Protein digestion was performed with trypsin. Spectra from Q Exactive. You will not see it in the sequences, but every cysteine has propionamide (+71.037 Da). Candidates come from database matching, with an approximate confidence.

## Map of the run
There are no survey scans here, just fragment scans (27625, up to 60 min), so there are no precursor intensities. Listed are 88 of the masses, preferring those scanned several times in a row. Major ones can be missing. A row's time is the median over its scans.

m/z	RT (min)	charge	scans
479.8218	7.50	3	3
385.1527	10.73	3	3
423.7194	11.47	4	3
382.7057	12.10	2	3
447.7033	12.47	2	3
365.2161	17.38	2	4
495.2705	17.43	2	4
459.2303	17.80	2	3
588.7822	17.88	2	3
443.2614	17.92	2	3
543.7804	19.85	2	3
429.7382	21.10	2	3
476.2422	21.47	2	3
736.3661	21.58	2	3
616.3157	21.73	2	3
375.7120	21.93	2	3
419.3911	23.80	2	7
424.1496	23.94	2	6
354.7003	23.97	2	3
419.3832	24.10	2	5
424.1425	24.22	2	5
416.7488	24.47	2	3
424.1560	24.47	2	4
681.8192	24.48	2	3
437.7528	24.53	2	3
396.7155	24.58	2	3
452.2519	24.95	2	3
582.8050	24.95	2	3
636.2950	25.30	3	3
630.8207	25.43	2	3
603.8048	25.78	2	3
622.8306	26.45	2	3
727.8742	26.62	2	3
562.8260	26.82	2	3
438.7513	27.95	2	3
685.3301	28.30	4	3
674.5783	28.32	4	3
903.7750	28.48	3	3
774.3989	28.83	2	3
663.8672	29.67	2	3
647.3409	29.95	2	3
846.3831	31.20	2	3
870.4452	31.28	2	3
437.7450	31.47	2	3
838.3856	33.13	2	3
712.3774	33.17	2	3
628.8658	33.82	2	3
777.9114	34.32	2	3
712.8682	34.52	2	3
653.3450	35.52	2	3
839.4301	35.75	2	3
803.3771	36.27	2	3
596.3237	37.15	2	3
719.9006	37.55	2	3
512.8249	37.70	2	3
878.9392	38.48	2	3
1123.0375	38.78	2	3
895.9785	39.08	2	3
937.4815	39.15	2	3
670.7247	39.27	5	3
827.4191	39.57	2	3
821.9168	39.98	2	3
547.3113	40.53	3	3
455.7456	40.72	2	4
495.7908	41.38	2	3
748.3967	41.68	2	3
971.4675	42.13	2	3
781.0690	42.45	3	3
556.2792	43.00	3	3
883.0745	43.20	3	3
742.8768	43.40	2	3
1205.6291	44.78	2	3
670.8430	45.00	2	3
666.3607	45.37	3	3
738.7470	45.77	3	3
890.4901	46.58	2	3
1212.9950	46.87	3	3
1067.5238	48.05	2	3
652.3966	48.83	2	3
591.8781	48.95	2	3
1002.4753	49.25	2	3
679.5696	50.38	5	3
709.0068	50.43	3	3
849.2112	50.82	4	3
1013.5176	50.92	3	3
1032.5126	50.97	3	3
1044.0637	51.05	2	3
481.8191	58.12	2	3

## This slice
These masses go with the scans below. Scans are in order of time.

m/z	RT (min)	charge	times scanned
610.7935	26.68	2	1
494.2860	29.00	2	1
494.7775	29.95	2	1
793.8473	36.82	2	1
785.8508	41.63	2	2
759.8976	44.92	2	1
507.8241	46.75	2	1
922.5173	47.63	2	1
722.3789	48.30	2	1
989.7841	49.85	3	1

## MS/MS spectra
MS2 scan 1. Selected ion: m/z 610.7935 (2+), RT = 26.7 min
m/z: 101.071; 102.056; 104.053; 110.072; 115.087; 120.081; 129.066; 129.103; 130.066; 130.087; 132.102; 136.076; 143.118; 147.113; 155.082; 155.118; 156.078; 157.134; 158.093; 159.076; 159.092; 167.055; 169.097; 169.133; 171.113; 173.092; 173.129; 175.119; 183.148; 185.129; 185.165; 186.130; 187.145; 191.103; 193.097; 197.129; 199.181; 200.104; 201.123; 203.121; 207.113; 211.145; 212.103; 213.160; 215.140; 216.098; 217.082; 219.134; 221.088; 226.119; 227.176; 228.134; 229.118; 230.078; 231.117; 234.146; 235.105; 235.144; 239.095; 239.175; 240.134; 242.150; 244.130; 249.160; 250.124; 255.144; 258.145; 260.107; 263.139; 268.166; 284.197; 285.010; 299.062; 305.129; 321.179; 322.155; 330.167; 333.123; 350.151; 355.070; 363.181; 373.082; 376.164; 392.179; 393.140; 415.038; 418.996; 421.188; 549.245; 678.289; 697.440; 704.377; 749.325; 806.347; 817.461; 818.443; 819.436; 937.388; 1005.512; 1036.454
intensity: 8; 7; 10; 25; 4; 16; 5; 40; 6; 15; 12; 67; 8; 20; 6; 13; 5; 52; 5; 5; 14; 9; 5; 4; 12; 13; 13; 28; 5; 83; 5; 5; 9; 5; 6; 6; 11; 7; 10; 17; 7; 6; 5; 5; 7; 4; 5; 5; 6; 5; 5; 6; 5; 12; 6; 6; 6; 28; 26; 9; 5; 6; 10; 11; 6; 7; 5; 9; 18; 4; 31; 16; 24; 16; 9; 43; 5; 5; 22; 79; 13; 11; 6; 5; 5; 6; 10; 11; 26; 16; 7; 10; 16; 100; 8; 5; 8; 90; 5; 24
Assignment: ALVMGAEGEGMR
Estimated confidence: almost certain, 99%
Fragment ions: 175.119 -> y1 +R, 363.181 -> y3 +GM, 549.245 -> y5 +GE, 678.289 -> y6 +E, 749.325 -> y7 +A, 806.347 -> y8 +G, 937.388 -> y9 +M, 1036.454 -> y10 +V, 185.129 -> b2 +AL, 284.197 -> b3 +V, 158.093 -> y1-NH3, 157.134 -> a2, 260.107 -> int MGA, 102.056 -> E immonium, 104.053 -> M immonium, 186.130 -> b2+i

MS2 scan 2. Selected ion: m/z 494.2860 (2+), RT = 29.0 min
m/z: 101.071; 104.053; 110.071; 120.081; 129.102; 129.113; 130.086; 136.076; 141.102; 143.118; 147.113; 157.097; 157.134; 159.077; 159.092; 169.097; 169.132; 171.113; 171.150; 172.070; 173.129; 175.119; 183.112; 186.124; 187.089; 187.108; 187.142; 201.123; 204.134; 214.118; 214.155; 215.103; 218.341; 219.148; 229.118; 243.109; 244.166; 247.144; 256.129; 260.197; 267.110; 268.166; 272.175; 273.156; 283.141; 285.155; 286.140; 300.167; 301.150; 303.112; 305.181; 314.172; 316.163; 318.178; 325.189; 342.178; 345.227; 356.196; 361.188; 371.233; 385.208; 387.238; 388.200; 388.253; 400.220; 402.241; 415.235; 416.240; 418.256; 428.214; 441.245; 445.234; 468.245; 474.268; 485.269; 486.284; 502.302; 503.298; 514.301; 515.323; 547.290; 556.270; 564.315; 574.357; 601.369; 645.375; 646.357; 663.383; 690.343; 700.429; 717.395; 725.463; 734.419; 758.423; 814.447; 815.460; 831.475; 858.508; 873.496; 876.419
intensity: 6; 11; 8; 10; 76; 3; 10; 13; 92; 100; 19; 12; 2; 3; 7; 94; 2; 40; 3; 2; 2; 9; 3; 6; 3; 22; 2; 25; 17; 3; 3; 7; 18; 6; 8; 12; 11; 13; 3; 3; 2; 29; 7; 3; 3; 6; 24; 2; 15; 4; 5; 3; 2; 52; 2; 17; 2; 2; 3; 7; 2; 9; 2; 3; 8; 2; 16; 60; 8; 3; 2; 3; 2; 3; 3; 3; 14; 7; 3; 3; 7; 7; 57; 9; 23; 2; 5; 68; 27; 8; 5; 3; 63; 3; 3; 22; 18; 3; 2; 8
Assignment: GVPAVFVNGK
Estimated confidence: almost certain, 99%
Fragment ions: 147.113 -> y1 +K, 204.134 -> y2 +G, 318.178 -> y3 +N, 564.315 -> y5 +FV, 663.383 -> y6 +V, 734.419 -> y7 +A, 831.475 -> y8 +P, 416.240 -> y8^2, 157.097 -> b2 +GV, 325.189 -> b4 +PA, 130.086 -> y1-NH3, 186.124 -> y2-H2O, 187.108 -> y2-NH3, 300.167 -> y3-H2O, 301.150 -> y3-NH3, 400.220 -> y4-NH3, 547.290 -> y5-NH3, 646.357 -> y6-NH3, 717.395 -> y7-NH3, 814.447 -> y8-NH3, 129.102 -> a2, 268.166 -> int VPA, 361.188 -> int FVN, 415.235 -> int PAVF, 514.301 -> int PAVFV, 120.081 -> F immonium

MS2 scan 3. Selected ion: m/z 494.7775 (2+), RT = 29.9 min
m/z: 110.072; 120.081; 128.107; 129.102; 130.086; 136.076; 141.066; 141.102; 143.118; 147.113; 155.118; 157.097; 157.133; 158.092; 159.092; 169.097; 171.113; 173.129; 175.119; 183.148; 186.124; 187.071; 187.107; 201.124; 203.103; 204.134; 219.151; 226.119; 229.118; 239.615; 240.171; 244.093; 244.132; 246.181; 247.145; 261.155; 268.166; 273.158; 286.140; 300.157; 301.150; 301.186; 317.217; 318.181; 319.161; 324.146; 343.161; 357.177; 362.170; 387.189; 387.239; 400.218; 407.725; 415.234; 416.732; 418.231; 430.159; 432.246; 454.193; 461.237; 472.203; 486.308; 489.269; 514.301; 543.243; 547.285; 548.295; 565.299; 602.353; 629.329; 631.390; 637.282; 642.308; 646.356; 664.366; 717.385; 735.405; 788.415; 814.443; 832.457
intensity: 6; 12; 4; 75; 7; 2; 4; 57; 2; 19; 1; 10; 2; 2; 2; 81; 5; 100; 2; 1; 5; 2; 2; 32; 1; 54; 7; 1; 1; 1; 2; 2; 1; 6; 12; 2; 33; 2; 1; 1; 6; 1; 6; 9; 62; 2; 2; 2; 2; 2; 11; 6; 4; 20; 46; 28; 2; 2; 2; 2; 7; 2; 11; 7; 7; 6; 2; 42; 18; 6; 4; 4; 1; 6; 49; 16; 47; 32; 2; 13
Relative to scan 2, this peptide measures about 0.98 Da heavier. Recurring here: scan 2's b2, y1 and y2. Moved by the same mass: scan 2's y3 to 319.161, y5 to 565.299, y6 to 664.366, y7 to 735.405, y8 to 832.457.
Assignment: GVPAVFVN[+0.9840]GK
Estimated confidence: almost certain, 99%
Fragment ions: 147.113 -> y1 +K, 204.134 -> y2 +G, 319.161 -> y3 +N[+0.9840], 418.231 -> y4 +V, 565.299 -> y5 +F, 664.366 -> y6 +V, 735.405 -> y7 +A, 832.457 -> y8 +P, 416.732 -> y8^2, 157.097 -> b2 +GV, 130.086 -> y1-NH3, 186.124 -> y2-H2O, 187.107 -> y2-NH3, 301.150 -> y3-H2O, 400.218 -> y4-H2O, 129.102 -> a2, 141.102 -> int PA-CO, 143.118 -> int AV-CO, 169.097 -> int PA, 171.113 -> int AV, 219.151 -> int VF-CO, 247.145 -> int VF, 268.166 -> int VPA, 318.181 -> int AVF, 362.170 -> int FVN[+0.9840], 415.234 -> int PAVF, 461.237 -> int VFVN[+0.9840], 514.301 -> int PAVFV, 629.329 -> int PAVFVN[+0.9840], 120.081 -> F immonium

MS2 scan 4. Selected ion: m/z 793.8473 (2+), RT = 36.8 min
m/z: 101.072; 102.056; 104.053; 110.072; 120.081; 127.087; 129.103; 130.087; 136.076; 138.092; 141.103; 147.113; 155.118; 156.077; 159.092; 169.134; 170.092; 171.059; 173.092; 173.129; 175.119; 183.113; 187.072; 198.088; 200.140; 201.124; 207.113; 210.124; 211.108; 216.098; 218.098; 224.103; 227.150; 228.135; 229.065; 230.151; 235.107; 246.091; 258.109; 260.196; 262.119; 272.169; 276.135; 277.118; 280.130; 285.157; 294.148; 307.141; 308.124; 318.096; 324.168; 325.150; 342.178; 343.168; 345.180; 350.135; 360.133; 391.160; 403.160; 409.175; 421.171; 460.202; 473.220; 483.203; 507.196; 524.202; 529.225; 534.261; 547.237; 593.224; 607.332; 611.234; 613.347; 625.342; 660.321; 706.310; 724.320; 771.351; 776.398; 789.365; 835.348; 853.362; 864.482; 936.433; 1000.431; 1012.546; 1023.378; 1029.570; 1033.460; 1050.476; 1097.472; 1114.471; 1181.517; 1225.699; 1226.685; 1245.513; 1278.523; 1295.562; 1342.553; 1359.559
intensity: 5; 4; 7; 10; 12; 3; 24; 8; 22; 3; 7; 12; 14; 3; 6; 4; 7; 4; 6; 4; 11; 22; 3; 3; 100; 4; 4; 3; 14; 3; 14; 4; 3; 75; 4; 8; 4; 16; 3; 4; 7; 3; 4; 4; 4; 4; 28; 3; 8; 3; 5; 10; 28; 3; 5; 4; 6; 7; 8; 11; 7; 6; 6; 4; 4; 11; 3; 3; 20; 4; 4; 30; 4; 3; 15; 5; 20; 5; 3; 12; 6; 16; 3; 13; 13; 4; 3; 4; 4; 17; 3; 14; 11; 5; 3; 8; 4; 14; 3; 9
Assignment: NLNMNFELSDDM[+15.9949]K
Estimated confidence: almost certain, 99%
Fragment ions: 147.113 -> y1 +K, 294.148 -> y2 +M[+15.9949], 409.175 -> y3 +D, 524.202 -> y4 +D, 611.234 -> y5 +S, 724.320 -> y6 +L, 853.362 -> y7 +E, 1000.431 -> y8 +F, 1114.471 -> y9 +N, 1245.513 -> y10 +M, 1359.559 -> y11 +N, 228.135 -> b2 +NL, 342.178 -> b3 +N, 473.220 -> b4 +M, 129.103 -> y1-H2O, 130.087 -> y1-NH3, 230.151 -> y2-CH4SO, 277.118 -> y2-NH3, 345.180 -> y3-CH4SO, 460.202 -> y4-CH4SO, 547.237 -> y5-CH4SO, 593.224 -> y5-H2O, 660.321 -> y6-CH4SO, 706.310 -> y6-H2O, 789.365 -> y7-CH4SO, 835.348 -> y7-H2O, 936.433 -> y8-CH4SO, 1050.476 -> y9-CH4SO, 1181.517 -> y10-CH4SO, 1295.562 -> y11-CH4SO, 210.124 -> b2-H2O, 211.108 -> b2-NH3, 324.168 -> b3-H2O, 325.150 -> b3-NH3, 200.140 -> a2, 173.129 -> int LS-CO, 183.113 -> int LS-H2O, 201.124 -> int LS, 218.098 -> int NM-CO, 246.091 -> int NM, 262.119 -> int NF, 318.096 -> int SDD, 360.133 -> int NMN, 391.160 -> int NFE, 102.056 -> E immonium, 104.053 -> M immonium, 120.081 -> F immonium

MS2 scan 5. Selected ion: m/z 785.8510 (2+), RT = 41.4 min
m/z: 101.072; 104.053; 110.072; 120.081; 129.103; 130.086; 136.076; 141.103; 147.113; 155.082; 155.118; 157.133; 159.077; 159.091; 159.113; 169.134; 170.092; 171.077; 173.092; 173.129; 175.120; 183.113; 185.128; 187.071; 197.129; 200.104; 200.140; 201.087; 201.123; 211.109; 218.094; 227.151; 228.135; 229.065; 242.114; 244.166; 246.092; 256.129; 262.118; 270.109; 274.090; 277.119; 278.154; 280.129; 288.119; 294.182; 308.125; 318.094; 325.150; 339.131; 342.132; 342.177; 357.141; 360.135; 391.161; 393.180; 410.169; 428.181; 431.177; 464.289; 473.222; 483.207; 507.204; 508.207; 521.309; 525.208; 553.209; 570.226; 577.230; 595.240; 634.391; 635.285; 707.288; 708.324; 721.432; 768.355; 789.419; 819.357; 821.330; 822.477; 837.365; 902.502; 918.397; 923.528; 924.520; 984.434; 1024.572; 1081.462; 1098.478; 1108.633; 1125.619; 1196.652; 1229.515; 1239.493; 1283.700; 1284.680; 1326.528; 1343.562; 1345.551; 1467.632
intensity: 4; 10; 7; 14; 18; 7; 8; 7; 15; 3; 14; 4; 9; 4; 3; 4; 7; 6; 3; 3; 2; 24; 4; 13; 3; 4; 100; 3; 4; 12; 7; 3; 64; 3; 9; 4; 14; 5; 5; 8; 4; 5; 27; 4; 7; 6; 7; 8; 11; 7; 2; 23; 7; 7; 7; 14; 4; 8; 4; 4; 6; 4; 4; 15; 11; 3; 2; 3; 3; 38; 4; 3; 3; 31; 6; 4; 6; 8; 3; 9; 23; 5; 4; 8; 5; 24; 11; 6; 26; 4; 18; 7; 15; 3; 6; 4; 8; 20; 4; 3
Against scan 4, this peptide measures about 15.99 Da lighter. The peaks in common include that scan's b2, b3, b4 and y1. Moved by the same mass: scan 4's y2 to 278.154, y3 to 393.180, y4 to 508.207, y5 to 595.240, y6 to 708.324.
Assignment: NLNMNFELSDDMK
Estimated confidence: almost certain, 99%
Fragment ions: 147.113 -> y1 +K, 278.154 -> y2 +M, 393.180 -> y3 +D, 508.207 -> y4 +D, 595.240 -> y5 +S, 708.324 -> y6 +L, 837.365 -> y7 +E, 984.434 -> y8 +F, 1098.478 -> y9 +N, 1229.515 -> y10 +M, 1343.562 -> y11 +N, 228.135 -> b2 +NL, 342.177 -> b3 +N, 473.222 -> b4 +M, 129.103 -> y1-H2O, 130.086 -> y1-NH3, 577.230 -> y5-H2O, 819.357 -> y7-H2O, 1326.528 -> y11-NH3, 211.109 -> b2-NH3, 325.150 -> b3-NH3, 200.140 -> a2, 173.129 -> int LS-CO, 183.113 -> int LS-H2O, 201.123 -> int LS, 218.094 -> int NM-CO, 246.092 -> int NM, 262.118 -> int NF, 277.119 -> int FE, 318.094 -> int SDD, 360.135 -> int NMN, 391.161 -> int NFE, 431.177 -> int LSDD, 507.204 -> int NMNF, 104.053 -> M immonium, 120.081 -> F immonium

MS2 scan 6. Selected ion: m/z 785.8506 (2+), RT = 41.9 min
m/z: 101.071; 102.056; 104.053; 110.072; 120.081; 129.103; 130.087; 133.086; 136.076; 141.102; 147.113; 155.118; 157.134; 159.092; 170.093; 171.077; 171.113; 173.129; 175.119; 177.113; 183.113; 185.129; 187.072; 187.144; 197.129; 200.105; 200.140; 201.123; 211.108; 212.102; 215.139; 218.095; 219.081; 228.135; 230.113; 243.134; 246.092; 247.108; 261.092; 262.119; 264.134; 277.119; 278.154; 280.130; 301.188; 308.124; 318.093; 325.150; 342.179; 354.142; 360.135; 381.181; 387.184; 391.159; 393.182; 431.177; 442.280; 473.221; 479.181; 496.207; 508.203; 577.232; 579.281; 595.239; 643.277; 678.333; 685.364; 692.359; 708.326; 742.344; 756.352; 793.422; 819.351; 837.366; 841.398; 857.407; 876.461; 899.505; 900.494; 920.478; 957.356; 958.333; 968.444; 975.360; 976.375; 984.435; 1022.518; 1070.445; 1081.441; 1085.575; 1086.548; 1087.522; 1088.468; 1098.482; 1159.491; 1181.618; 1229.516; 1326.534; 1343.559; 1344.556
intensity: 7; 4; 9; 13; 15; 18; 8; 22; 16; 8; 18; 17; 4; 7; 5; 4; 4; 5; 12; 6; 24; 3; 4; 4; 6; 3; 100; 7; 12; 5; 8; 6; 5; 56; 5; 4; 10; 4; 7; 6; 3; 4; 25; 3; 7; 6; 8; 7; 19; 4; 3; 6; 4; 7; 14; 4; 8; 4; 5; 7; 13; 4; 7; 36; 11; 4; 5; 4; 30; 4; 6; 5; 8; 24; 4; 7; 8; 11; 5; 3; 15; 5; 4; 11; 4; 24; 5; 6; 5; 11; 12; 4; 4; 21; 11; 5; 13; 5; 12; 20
Same precursor as scan 5. Recurring here: scan 5's y4, y5, y6, y7, y8, y9, y10 and y11.
Assignment: NLNMNFELSDDMK
Estimated confidence: almost certain, 99%
Fragment ions: 147.113 -> y1 +K, 278.154 -> y2 +M, 393.182 -> y3 +D, 508.203 -> y4 +D, 595.239 -> y5 +S, 708.326 -> y6 +L, 837.366 -> y7 +E, 984.435 -> y8 +F, 1098.482 -> y9 +N, 1229.516 -> y10 +M, 1343.559 -> y11 +N, 228.135 -> b2 +NL, 342.179 -> b3 +N, 473.221 -> b4 +M, 129.103 -> y1-H2O, 130.087 -> y1-NH3, 577.232 -> y5-H2O, 819.351 -> y7-H2O, 1081.441 -> y9-NH3, 1326.534 -> y11-NH3, 211.108 -> b2-NH3, 325.150 -> b3-NH3, 200.140 -> a2, 173.129 -> int LS-CO, 183.113 -> int LS-H2O, 201.123 -> int LS, 215.139 -> int EL-CO, 218.095 -> int NM-CO, 243.134 -> int EL, 246.092 -> int NM, 262.119 -> int NF, 277.119 -> int FE, 318.093 -> int SDD, 360.135 -> int NMN, 391.159 -> int NFE, 431.177 -> int LSDD, 102.056 -> E immonium, 104.053 -> M immonium, 120.081 -> F immonium, 1344.556 -> y11+i

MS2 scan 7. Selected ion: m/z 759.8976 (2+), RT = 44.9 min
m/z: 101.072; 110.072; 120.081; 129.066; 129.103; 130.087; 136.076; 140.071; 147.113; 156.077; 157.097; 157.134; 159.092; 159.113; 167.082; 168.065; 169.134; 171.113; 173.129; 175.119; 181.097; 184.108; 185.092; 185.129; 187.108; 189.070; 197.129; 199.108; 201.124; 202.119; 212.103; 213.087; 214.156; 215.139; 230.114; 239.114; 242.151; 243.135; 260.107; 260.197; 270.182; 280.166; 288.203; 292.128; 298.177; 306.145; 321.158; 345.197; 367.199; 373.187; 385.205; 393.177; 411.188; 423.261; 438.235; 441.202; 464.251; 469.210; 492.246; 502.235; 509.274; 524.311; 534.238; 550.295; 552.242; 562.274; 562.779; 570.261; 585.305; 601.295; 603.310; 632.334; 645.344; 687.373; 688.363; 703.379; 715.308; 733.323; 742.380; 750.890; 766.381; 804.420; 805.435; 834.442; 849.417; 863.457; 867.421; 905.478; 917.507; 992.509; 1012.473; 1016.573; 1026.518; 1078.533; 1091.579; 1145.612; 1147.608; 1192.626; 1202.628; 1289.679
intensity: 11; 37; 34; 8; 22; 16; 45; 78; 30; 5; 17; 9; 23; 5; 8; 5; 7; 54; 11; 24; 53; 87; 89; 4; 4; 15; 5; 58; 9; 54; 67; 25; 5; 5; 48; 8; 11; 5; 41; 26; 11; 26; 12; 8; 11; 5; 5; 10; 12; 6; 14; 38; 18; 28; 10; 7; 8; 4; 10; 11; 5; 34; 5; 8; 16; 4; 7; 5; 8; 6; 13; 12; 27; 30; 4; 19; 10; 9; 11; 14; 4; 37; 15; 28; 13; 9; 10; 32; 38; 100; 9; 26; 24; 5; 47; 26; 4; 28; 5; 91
Assignment: QTPTVSAFYTYLK
Estimated confidence: almost certain, 99%
Fragment ions: 147.113 -> y1 +K, 260.197 -> y2 +L, 423.261 -> y3 +Y, 524.311 -> y4 +T, 687.373 -> y5 +Y, 834.442 -> y6 +F, 905.478 -> y7 +A, 992.509 -> y8 +S, 1091.579 -> y9 +V, 1192.626 -> y10 +T, 1289.679 -> y11 +P, 645.344 -> y11^2, 230.114 -> b2 +QT, 129.103 -> y1-H2O, 130.087 -> y1-NH3, 212.103 -> b2-H2O, 213.087 -> b2-NH3, 411.188 -> b4-NH3, 509.274 -> b5-H2O, 101.072 -> a1, 202.119 -> a2, 750.890 -> precursor-H2O^2, 280.166 -> int PTV-H2O, 298.177 -> int PTV, 306.145 -> int SAF, 469.210 -> int SAFY, 120.081 -> F immonium, 136.076 -> Y immonium

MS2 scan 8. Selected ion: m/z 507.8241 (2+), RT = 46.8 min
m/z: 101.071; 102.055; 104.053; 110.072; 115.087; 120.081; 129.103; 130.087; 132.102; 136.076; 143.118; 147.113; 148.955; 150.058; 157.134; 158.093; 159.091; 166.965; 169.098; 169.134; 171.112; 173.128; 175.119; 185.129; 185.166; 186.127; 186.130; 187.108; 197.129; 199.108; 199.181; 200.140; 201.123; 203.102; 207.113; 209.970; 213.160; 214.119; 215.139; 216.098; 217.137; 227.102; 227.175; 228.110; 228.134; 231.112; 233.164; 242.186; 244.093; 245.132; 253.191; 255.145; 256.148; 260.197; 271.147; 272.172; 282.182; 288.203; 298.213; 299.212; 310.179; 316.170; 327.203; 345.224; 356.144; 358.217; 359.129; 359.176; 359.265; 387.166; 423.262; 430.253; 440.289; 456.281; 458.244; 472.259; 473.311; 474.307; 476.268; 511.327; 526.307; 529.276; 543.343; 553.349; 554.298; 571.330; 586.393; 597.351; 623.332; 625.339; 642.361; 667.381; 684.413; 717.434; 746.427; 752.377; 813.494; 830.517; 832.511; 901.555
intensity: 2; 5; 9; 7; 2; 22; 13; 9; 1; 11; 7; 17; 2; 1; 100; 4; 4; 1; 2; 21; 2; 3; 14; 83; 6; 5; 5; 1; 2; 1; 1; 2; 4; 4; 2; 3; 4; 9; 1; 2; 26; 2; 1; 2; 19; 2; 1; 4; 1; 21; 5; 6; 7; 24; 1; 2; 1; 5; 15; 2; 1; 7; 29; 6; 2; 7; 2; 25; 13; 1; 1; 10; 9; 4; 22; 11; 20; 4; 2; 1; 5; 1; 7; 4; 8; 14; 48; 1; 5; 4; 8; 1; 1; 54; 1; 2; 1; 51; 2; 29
Assignment: LALMLNVLK
Estimated confidence: almost certain, 99%
Fragment ions: 147.113 -> y1 +K, 260.197 -> y2 +L, 359.265 -> y3 +V, 473.311 -> y4 +N, 586.393 -> y5 +L, 717.434 -> y6 +M, 830.517 -> y7 +L, 901.555 -> y8 +A, 185.129 -> b2 +LA, 298.213 -> b3 +L, 129.103 -> y1-H2O, 130.087 -> y1-NH3, 242.186 -> y2-H2O, 456.281 -> y4-NH3, 813.494 -> y7-NH3, 157.134 -> a2, 185.166 -> int VL-CO, 200.140 -> int LN-CO, 213.160 -> int VL, 214.119 -> int NV, 217.137 -> int LM-CO, 228.134 -> int LN, 245.132 -> int LM, 316.170 -> int ALM, 327.203 -> int LNV, 358.217 -> int LML, 359.176 -> int MLN, 440.289 -> int LNVL, 458.244 -> int MLNV, 472.259 -> int LMLN, 104.053 -> M immonium

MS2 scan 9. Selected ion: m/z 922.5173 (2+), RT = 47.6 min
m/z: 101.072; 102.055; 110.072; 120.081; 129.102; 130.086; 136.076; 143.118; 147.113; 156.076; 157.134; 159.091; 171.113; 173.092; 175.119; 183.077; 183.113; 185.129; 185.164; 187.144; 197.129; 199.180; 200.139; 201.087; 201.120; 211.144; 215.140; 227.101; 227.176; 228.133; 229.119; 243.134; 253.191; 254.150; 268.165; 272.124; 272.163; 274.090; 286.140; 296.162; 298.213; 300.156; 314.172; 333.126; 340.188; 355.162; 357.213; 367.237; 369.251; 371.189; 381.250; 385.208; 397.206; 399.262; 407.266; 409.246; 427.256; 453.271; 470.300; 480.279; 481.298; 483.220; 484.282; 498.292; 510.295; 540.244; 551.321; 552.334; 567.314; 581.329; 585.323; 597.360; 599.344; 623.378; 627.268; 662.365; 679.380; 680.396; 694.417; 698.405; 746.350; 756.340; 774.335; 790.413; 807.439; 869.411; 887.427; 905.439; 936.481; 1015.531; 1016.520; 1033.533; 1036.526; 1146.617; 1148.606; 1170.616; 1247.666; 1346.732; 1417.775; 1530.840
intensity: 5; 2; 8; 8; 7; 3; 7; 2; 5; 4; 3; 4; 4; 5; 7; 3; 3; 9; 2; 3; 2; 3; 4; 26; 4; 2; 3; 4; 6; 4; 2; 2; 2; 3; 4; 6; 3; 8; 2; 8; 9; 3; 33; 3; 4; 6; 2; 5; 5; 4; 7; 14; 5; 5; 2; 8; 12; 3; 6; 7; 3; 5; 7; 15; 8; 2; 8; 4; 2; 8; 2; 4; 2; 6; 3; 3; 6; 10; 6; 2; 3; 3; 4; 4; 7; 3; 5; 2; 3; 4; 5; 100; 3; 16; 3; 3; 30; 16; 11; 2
Assignment: EALLAVTIPEQQGSFLK
Estimated confidence: almost certain, 99%
Fragment ions: 147.113 -> y1 +K, 407.266 -> y3 +FL, 551.321 -> y5 +GS, 679.380 -> y6 +Q, 807.439 -> y7 +Q, 936.481 -> y8 +E, 1033.533 -> y9 +P, 1146.617 -> y10 +I, 1247.666 -> y11 +T, 1346.732 -> y12 +V, 1417.775 -> y13 +A, 201.087 -> b2 +EA, 314.172 -> b3 +L, 427.256 -> b4 +L, 498.292 -> b5 +A, 597.360 -> b6 +V, 698.405 -> b7 +T, 129.102 -> y1-H2O, 130.086 -> y1-NH3, 790.413 -> y7-NH3, 1015.531 -> y9-H2O, 183.077 -> b2-H2O, 296.162 -> b3-H2O, 409.246 -> b4-H2O, 480.279 -> b5-H2O, 680.396 -> b7-H2O, 102.055 -> a1, 173.092 -> a2, 399.262 -> a4, 470.300 -> a5, 143.118 -> int AV-CO, 157.134 -> int AL-CO, 171.113 -> int AV, 185.129 -> int AL, 187.144 -> int TI-CO, 197.129 -> int TI-H2O, 199.180 -> int LL-CO, 211.144 -> int IP, 215.140 -> int TI, 227.101 -> int PE, 227.176 -> int LL, 254.150 -> int AVT-H2O, 272.163 -> int AVT, 298.213 -> int ALL, 340.188 -> int IPE, 355.162 -> int PEQ, 369.251 -> int ALLA, 483.220 -> int PEQQ, 540.244 -> int PEQQG, 101.072 -> Q immonium, 120.081 -> F immonium

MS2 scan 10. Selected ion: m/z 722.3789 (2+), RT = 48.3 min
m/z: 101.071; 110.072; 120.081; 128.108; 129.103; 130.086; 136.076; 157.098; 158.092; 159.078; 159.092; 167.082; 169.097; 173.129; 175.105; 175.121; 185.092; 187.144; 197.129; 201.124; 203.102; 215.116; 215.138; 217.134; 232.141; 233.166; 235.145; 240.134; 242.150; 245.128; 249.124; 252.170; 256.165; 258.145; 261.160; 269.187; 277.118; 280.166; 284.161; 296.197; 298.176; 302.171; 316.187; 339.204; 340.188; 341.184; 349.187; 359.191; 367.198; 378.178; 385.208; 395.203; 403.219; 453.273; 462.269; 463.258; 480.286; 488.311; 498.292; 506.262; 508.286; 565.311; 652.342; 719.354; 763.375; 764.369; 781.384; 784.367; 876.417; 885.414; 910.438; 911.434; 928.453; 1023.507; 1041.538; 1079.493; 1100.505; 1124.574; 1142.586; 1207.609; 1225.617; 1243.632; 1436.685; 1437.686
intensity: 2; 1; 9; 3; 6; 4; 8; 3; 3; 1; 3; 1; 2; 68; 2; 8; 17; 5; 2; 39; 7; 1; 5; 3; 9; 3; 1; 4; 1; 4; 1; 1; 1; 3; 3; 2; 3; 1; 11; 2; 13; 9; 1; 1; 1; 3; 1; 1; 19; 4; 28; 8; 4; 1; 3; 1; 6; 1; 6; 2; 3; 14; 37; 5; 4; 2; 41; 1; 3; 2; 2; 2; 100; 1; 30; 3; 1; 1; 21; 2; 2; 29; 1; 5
Assignment: SITTLFESGLYGR
Estimated confidence: almost certain, 99%
Fragment ions: 175.121 -> y1 +R, 232.141 -> y2 +G, 395.203 -> y3 +Y, 508.286 -> y4 +L, 565.311 -> y5 +G, 652.342 -> y6 +S, 781.384 -> y7 +E, 928.453 -> y8 +F, 1041.538 -> y9 +L, 1142.586 -> y10 +T, 1243.632 -> y11 +T, 201.124 -> b2 +SI, 302.171 -> b3 +T, 403.219 -> b4 +T, 158.092 -> y1-NH3, 215.116 -> y2-NH3, 378.178 -> y3-NH3, 763.375 -> y7-H2O, 910.438 -> y8-H2O, 911.434 -> y8-NH3, 1124.574 -> y10-H2O, 1225.617 -> y11-H2O, 284.161 -> b3-H2O, 385.208 -> b4-H2O, 498.292 -> b5-H2O, 173.129 -> a2, 185.092 -> int TT-H2O, 187.144 -> int IT-CO, 197.129 -> int IT-H2O, 203.102 -> int TT, 215.138 -> int IT, 233.166 -> int LF-CO, 240.134 -> int SGL-H2O, 249.124 -> int FE-CO, 258.145 -> int SGL, 261.160 -> int LF, 277.118 -> int FE, 298.176 -> int ITT-H2O, 316.187 -> int ITT, 463.258 -> int TTLF, 120.081 -> F immonium, 136.076 -> Y immonium

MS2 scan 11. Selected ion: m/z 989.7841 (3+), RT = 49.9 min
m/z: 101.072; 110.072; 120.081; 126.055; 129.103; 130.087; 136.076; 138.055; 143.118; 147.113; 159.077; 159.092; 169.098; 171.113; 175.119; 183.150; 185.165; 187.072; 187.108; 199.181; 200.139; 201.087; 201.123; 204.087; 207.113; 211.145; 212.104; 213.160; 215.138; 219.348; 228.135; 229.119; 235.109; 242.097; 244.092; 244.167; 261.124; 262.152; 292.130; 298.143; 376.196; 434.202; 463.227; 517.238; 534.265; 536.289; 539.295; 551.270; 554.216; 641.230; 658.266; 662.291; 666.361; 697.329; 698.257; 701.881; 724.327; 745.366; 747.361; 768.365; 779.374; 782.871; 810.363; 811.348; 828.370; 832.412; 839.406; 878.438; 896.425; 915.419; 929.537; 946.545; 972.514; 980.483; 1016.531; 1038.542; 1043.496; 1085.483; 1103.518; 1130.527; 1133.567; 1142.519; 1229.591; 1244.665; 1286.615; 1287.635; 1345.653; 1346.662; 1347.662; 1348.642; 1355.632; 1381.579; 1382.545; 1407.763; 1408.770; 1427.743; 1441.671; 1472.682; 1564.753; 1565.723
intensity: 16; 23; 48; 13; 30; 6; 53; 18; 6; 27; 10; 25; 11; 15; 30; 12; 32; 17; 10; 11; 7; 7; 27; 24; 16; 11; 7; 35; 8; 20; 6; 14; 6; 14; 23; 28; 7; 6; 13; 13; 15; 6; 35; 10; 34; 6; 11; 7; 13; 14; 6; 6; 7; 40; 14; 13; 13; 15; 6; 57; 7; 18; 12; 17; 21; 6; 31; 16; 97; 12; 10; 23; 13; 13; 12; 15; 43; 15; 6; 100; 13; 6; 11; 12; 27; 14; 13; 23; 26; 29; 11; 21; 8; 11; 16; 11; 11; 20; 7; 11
Assignment: QNGDGWGISSTYDIGEGVSFGAAYASSNR as its M+1 isotope
Estimated confidence: about even, 50%
Alternatives: QNGDGWGLSSTYDIGEGVSFGAAYASSNR as its M+1 isotope [about even, 50%]
Mass alone cannot separate the I and L versions.
Fragment ions, taking the likeliest candidate: 175.119 -> y1 +R, 376.196 -> y3 +SN, 463.227 -> y4 +S, 534.265 -> y5 +A, 697.329 -> y6 +Y, 768.365 -> y7 +A, 839.406 -> y8 +A, 896.425 -> y9 +G, 1043.496 -> y10 +F, 1130.527 -> y11 +S, 1229.591 -> y12 +V, 1286.615 -> y13 +G, 1472.682 -> y15 +GE, 658.266 -> b6, 828.370 -> b8 +GI, 1381.579 -> b13, 517.238 -> y5-NH3, 641.230 -> b6-NH3, 698.257 -> b7-NH3, 810.363 -> b8-H2O, 811.348 -> b8-NH3, 101.072 -> a1, 143.118 -> int GI-CO, 159.077 -> int AS, 169.098 -> int VS-H2O, 171.113 -> int GI, 187.072 -> int GE, 187.108 -> int VS, 201.123 -> int IS, 207.113 -> int SF-CO, 229.119 -> int DI, 235.109 -> int SF, 244.092 -> int GEG, 292.130 -> int SFG, 120.081 -> F immonium, 136.076 -> Y immonium, 159.092 -> W immonium

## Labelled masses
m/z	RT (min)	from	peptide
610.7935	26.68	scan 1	ALVMGAEGEGMR
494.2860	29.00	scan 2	GVPAVFVNGK
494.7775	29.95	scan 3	GVPAVFVN[+0.9840]GK
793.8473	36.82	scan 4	NLNMNFELSDDM[+15.9949]K
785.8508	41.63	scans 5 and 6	NLNMNFELSDDMK
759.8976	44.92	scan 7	QTPTVSAFYTYLK
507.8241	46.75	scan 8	LALMLNVLK
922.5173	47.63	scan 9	EALLAVTIPEQQGSFLK
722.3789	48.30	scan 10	SITTLFESGLYGR
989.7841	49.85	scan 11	QNGDGWGISSTYDIGEGVSFGAAYASSNR as its M+1 isotope (I or L uncertain)